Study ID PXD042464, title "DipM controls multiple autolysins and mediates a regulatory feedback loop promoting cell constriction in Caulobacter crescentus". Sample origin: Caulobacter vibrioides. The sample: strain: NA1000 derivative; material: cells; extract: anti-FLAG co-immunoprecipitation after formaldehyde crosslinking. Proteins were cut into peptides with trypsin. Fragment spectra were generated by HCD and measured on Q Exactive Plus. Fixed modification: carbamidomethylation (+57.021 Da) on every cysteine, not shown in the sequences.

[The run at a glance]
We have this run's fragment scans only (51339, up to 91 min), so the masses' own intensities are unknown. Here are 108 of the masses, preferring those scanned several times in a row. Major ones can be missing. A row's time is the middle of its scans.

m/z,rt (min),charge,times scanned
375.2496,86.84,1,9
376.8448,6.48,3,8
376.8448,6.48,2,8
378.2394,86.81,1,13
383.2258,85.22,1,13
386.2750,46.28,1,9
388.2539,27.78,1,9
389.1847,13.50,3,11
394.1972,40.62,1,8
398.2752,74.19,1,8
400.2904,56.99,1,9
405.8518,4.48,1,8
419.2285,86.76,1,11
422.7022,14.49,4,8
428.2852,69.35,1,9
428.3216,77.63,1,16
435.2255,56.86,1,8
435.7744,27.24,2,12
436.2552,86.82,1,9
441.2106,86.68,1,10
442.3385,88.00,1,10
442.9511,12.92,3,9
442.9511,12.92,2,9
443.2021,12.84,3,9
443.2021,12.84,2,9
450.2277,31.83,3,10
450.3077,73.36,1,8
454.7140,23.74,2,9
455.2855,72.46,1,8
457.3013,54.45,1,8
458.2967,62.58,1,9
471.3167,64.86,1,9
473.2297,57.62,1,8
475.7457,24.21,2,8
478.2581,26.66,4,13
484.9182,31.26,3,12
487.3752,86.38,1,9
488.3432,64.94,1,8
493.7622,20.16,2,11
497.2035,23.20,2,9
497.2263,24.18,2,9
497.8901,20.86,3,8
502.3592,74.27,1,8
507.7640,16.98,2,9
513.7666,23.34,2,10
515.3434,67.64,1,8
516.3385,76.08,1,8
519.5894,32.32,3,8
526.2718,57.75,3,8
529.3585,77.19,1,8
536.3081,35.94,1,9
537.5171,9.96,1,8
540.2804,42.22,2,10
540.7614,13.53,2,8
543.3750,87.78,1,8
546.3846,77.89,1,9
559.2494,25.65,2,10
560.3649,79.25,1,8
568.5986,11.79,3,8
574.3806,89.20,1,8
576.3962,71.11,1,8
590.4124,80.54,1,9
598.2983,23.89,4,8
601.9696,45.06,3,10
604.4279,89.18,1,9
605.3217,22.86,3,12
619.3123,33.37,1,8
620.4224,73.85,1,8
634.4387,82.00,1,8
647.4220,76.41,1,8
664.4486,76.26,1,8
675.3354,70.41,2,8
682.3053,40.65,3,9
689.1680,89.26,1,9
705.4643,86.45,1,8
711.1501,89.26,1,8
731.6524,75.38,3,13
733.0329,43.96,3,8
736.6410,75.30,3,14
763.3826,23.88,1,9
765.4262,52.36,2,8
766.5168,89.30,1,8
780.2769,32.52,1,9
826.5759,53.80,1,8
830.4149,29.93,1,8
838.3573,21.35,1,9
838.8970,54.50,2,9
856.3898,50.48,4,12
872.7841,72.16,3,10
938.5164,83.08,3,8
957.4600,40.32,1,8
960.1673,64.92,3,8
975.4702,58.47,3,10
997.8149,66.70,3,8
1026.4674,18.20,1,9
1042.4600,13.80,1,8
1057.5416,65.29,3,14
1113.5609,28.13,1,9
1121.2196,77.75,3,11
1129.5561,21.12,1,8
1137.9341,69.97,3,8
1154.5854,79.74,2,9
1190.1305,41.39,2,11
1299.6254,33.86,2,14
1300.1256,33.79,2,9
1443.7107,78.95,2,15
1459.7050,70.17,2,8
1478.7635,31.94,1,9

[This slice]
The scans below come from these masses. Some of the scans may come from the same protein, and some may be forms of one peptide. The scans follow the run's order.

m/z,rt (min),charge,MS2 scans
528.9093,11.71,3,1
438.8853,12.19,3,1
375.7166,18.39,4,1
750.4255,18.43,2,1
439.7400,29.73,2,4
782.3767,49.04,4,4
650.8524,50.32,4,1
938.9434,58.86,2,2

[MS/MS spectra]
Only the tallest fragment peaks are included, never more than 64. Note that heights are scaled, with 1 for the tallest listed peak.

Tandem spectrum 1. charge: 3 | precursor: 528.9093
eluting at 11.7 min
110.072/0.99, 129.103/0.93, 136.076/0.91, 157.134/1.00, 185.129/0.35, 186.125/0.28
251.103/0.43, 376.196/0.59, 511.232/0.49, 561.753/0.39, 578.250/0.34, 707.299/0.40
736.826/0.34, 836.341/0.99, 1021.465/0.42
Best hit: IADYTGKEESDGSGR
Posterior probability: 0.99
Peak labels: y4 376.196; y6 578.250; y7 707.299; y8 836.341; y10 1021.465; y10(2+) 511.232; y11(2+) 561.753; b2 185.129; a2 157.134; int GK 186.125; imm(Y) 136.076

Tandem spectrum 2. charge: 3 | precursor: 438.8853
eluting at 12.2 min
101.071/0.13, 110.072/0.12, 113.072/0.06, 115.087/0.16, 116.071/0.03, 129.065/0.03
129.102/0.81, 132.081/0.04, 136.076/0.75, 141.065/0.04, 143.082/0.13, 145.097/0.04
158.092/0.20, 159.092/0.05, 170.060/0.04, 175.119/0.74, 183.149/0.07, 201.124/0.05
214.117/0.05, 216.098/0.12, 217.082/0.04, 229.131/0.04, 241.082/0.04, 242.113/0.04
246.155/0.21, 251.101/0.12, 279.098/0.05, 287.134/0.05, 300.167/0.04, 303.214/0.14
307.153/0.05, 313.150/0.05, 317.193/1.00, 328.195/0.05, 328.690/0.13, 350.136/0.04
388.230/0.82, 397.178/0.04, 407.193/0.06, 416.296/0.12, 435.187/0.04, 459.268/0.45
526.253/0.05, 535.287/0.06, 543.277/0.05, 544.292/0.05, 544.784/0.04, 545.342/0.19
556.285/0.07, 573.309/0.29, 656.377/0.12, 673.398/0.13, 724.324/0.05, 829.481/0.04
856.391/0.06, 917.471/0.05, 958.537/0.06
Best hit: YKDYATNAAAAR
Posterior probability: 0.95
Peak labels: y1 175.119; y2 246.155; y3 317.193; y4 388.230; y5 459.268; y6 573.309; b3 407.193; b7 856.391; y1-NH3 158.092; y2-NH3 229.131; y3-NH3 300.167; y6-NH3 556.285; b6-H2O 724.324; int AA-CO 115.087; int AA 143.082; int AAA 214.117; int TN 216.098; int DY-CO 251.101; int DY 279.098; int ATN 287.134; int DYA 350.136; imm(Y) 136.076

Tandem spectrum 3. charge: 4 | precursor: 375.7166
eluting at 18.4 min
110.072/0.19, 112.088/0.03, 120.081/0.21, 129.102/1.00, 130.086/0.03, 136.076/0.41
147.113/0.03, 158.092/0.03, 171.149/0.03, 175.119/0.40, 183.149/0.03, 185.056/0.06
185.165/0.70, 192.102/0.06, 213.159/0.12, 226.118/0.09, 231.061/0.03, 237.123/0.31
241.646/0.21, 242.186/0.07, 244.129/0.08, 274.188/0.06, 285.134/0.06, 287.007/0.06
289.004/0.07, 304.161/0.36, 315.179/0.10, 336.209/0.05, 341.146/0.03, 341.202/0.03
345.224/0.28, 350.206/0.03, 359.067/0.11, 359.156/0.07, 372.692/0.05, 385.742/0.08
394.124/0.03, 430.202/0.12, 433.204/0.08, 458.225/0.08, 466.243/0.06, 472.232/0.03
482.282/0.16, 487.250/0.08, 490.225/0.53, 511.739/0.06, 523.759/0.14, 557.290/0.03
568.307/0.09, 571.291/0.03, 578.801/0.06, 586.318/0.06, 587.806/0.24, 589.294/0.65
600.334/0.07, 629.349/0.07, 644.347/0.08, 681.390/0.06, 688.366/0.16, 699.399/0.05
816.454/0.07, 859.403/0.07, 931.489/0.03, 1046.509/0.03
Best hit: LVLKDDKVVGEER
Posterior probability: 0.99
Peak labels: y1 175.119; y2 304.161; y3 433.204; y4 490.225; y5 589.294; y6 688.366; y7 816.454; y8 931.489; y8(2+) 466.243; y9 1046.509; y9(2+) 523.759; y10(2+) 587.806; y11(2+) 644.347; b2 213.159; y1-NH3 158.092; y10-H2O(2+) 578.801; a2 185.165; int DD 231.061; int LK 242.186; int KD 244.129; int KDD 359.156; int DDKV 458.225; int KDDK 487.250; imm(R-NH3) 112.088
Looks chimeric with: TYDDFHAVR (3+), giving y2 274.188; y3 345.224; y4 482.282; y5 629.349; y7 859.403

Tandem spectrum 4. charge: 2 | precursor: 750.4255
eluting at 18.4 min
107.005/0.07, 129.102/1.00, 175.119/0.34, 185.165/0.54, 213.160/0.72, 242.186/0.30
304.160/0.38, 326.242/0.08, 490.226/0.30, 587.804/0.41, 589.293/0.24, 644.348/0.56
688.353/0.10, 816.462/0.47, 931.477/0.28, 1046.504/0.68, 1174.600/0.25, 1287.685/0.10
Same neutral mass as scan 3, in a different charge state and at about the same time. The peaks in common include that scan's y4, y5, y6, y7, y8, y9, y10(2+) and y11(2+).
Best hit: LVLKDDKVVGEER
Posterior probability: 0.99
Peak labels: y1 175.119; y2 304.160; y4 490.226; y5 589.293; y6 688.353; y7 816.462; y8 931.477; y9 1046.504; y10 1174.600; y10(2+) 587.804; y11 1287.685; y11(2+) 644.348; b2 213.160; b3 326.242; a2 185.165; int LK 242.186

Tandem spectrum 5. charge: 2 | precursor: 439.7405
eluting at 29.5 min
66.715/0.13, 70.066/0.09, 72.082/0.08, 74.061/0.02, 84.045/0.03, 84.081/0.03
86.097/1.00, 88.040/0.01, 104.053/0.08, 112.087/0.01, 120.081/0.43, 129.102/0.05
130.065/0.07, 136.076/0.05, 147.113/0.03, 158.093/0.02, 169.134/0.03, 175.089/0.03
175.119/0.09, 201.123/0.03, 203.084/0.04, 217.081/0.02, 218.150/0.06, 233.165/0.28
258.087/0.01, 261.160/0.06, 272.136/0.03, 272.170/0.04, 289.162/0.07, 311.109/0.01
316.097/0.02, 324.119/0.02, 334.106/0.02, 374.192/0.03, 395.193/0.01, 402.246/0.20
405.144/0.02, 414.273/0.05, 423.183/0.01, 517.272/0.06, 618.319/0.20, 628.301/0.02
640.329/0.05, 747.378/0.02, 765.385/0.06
Best hit: LFTDIGGR
Posterior probability: 0.99
Peak labels: y1 175.119; y3 289.162; y4 402.246; y5 517.272; y6 618.319; y7 765.385; b2 261.160; y1-NH3 158.093; y3-NH3 272.136; y7-H2O 747.378; y7-H2O(2+) 374.192; a2 233.165; int TD 217.081; imm(T) 74.061; imm(L/I) 86.097; imm(D) 88.040; imm(R-NH3) 112.087; imm(F) 120.081

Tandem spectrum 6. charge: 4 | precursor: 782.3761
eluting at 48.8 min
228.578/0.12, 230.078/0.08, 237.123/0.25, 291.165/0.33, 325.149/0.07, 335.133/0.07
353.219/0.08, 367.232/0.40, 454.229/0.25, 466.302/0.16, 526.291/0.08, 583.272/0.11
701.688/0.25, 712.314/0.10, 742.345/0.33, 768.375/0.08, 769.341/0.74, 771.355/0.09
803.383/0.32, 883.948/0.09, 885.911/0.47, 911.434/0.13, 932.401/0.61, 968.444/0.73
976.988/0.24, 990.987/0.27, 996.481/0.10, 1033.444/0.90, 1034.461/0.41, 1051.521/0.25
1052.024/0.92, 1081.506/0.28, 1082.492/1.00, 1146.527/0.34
Best hit: GGDELNRPEPGKNYGWPLITYGEEYSGK
Posterior probability: 0.90
Peak labels: y3 291.165; y4 454.229; y5 583.272; y6 712.314; y7 769.341; y8 932.401; y9 1033.444; y10 1146.527; b3 230.078; b7 742.345; b9 968.444; b16(2+) 885.911; b18(2+) 990.987; int NYG 335.133

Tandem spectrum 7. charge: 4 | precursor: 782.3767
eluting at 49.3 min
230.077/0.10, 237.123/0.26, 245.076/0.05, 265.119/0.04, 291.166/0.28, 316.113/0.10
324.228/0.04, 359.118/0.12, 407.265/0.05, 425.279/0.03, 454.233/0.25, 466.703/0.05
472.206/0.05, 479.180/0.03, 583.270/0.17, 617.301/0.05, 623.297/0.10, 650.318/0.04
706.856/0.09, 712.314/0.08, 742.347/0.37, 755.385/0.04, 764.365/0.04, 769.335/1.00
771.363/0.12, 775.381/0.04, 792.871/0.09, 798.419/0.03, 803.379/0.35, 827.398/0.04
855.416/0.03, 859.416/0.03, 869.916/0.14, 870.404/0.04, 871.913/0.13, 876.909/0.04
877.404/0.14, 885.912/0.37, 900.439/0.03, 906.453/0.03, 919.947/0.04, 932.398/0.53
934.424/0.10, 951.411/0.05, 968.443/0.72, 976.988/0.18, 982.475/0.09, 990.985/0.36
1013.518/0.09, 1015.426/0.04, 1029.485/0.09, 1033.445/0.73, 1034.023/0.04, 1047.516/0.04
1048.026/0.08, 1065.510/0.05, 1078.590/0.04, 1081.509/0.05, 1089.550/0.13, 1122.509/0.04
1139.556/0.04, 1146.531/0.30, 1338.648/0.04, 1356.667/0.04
The same precursor as scan 6. Shared peaks include that scan's y3, y4, y5, y6, y7, y8, y9 and y10.
Best hit: GGDELNRPEPGKNYGWPLITYGEEYSGK
Posterior probability: 0.99
Peak labels: y3 291.166; y4 454.233; y5 583.270; y6 712.314; y7 769.335; y8 932.398; y8(2+) 466.703; y9 1033.445; y10 1146.531; y12 1356.667; b3 230.077; b4 359.118; b5 472.206; b7 742.347; b9 968.443; b11 1122.509; b14(2+) 764.365; b15(2+) 792.871; b16(2+) 885.912; b17(3+) 623.297; b18(2+) 990.985; b19(2+) 1047.516; y9-H2O 1015.426; y12-H2O 1338.648; b9-NH3 951.411; b12-NH3(2+) 617.301; b16-H2O(2+) 876.909; b16-NH3(2+) 877.404; b18-NH3(2+) 982.475; int TY-CO 237.123; int DE 245.076; int TY 265.119; int GEE 316.113; int PLI 324.228; int PLIT 425.279; int YGEE 479.180; b19(2+) 13C 1048.026

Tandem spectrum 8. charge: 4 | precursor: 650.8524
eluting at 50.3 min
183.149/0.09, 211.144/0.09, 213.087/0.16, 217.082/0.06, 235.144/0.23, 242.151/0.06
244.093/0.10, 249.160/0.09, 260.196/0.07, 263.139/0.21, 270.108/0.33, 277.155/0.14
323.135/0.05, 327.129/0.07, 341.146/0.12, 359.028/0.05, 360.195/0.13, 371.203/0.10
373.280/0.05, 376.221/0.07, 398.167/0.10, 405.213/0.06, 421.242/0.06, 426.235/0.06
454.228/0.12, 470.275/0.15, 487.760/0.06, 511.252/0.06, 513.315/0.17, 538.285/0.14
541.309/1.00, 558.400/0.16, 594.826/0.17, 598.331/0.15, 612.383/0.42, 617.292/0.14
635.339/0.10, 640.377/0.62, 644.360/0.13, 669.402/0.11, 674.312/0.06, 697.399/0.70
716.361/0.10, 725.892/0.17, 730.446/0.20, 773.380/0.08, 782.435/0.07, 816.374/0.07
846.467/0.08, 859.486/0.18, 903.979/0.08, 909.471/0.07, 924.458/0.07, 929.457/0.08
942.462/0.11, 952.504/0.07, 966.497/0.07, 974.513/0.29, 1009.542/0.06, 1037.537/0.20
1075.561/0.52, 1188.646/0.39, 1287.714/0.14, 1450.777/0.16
Best hit: VRDVAVGPDGAIYVLTDEGDGKLIK
Posterior probability: 0.99
Peak labels: y2 260.196; y3 373.280; y5 558.400; y7 730.446; y8 859.486; y9 974.513; y9(2+) 487.760; y10 1075.561; y10(2+) 538.285; y11 1188.646; y11(2+) 594.826; y12 1287.714; y12(2+) 644.360; y13 1450.777; y13(2+) 725.892; y14(2+) 782.435; y16(2+) 846.467; y17(2+) 903.979; y18(2+) 952.504; y18(3+) 635.339; b3 371.203; b4 470.275; b5 541.309; b6 640.377; b7 697.399; b9 909.471; b10 966.497; b11 1037.537; y8-H2O(2+) 421.242; a5 513.315; a6 612.383; a7 669.402; a11 1009.542; int PD 213.087; int TD 217.082; int YV-CO 235.144; int GAI 242.151; int DGA 244.093; int IY-CO 249.160; int YV 263.139; int GPD 270.108; int IY 277.155; int GPDG 327.129; int PDGA 341.146; int IYV 376.221; int GAIY 405.213; int PDGAI 454.228; int PDGAIY 617.292

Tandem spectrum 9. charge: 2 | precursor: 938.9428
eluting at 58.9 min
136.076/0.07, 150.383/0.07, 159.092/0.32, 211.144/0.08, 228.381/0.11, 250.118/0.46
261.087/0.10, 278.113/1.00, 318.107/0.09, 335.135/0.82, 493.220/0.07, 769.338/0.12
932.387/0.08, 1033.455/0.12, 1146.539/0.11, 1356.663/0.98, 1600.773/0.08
Against scan 6, the neutral mass is about 1249.60 Da lighter. Shared peaks include that scan's y7, y8, y9 and y10.
Best hit: NYGWPLITYGEEYSGK
Posterior probability: 0.90
Peak labels: y7 769.338; y8 932.387; y9 1033.455; y10 1146.539; y12 1356.663; b2 278.113; b3 335.135; b2-NH3 261.087; b3-NH3 318.107; a2 250.118; int PL 211.144; imm(Y) 136.076; imm(W) 159.092

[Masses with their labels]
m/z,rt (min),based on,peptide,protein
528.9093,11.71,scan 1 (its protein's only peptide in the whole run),IADYTGKEESDGSGR,hfaB (rests on one peptide)
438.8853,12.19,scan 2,YKDYATNAAAAR,thiG
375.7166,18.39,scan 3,LVLKDDKVVGEER,Glucose / sorbosone dehydrogenase (A0A0H3C7S1)
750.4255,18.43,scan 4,LVLKDDKVVGEER,Glucose / sorbosone dehydrogenase (A0A0H3C7S1)
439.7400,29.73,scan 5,LFTDIGGR,Glucose / sorbosone dehydrogenase (A0A0H3C7S1)
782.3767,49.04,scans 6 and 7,GGDELNRPEPGKNYGWPLITYGEEYSGK,Glucose / sorbosone dehydrogenase (A0A0H3C7S1)
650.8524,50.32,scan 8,VRDVAVGPDGAIYVLTDEGDGKLIK,Glucose / sorbosone dehydrogenase (A0A0H3C7S1)
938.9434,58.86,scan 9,NYGWPLITYGEEYSGK,Glucose / sorbosone dehydrogenase (A0A0H3C7S1)

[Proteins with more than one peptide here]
- Scans 3, 4, 5, 6, 7, 8 and 9: 5 peptides of Glucose / sorbosone dehydrogenase (CCNA_01575, A0A0H3C7S1). These scans cover residues 275-302 and 358-403 of its 408 residues.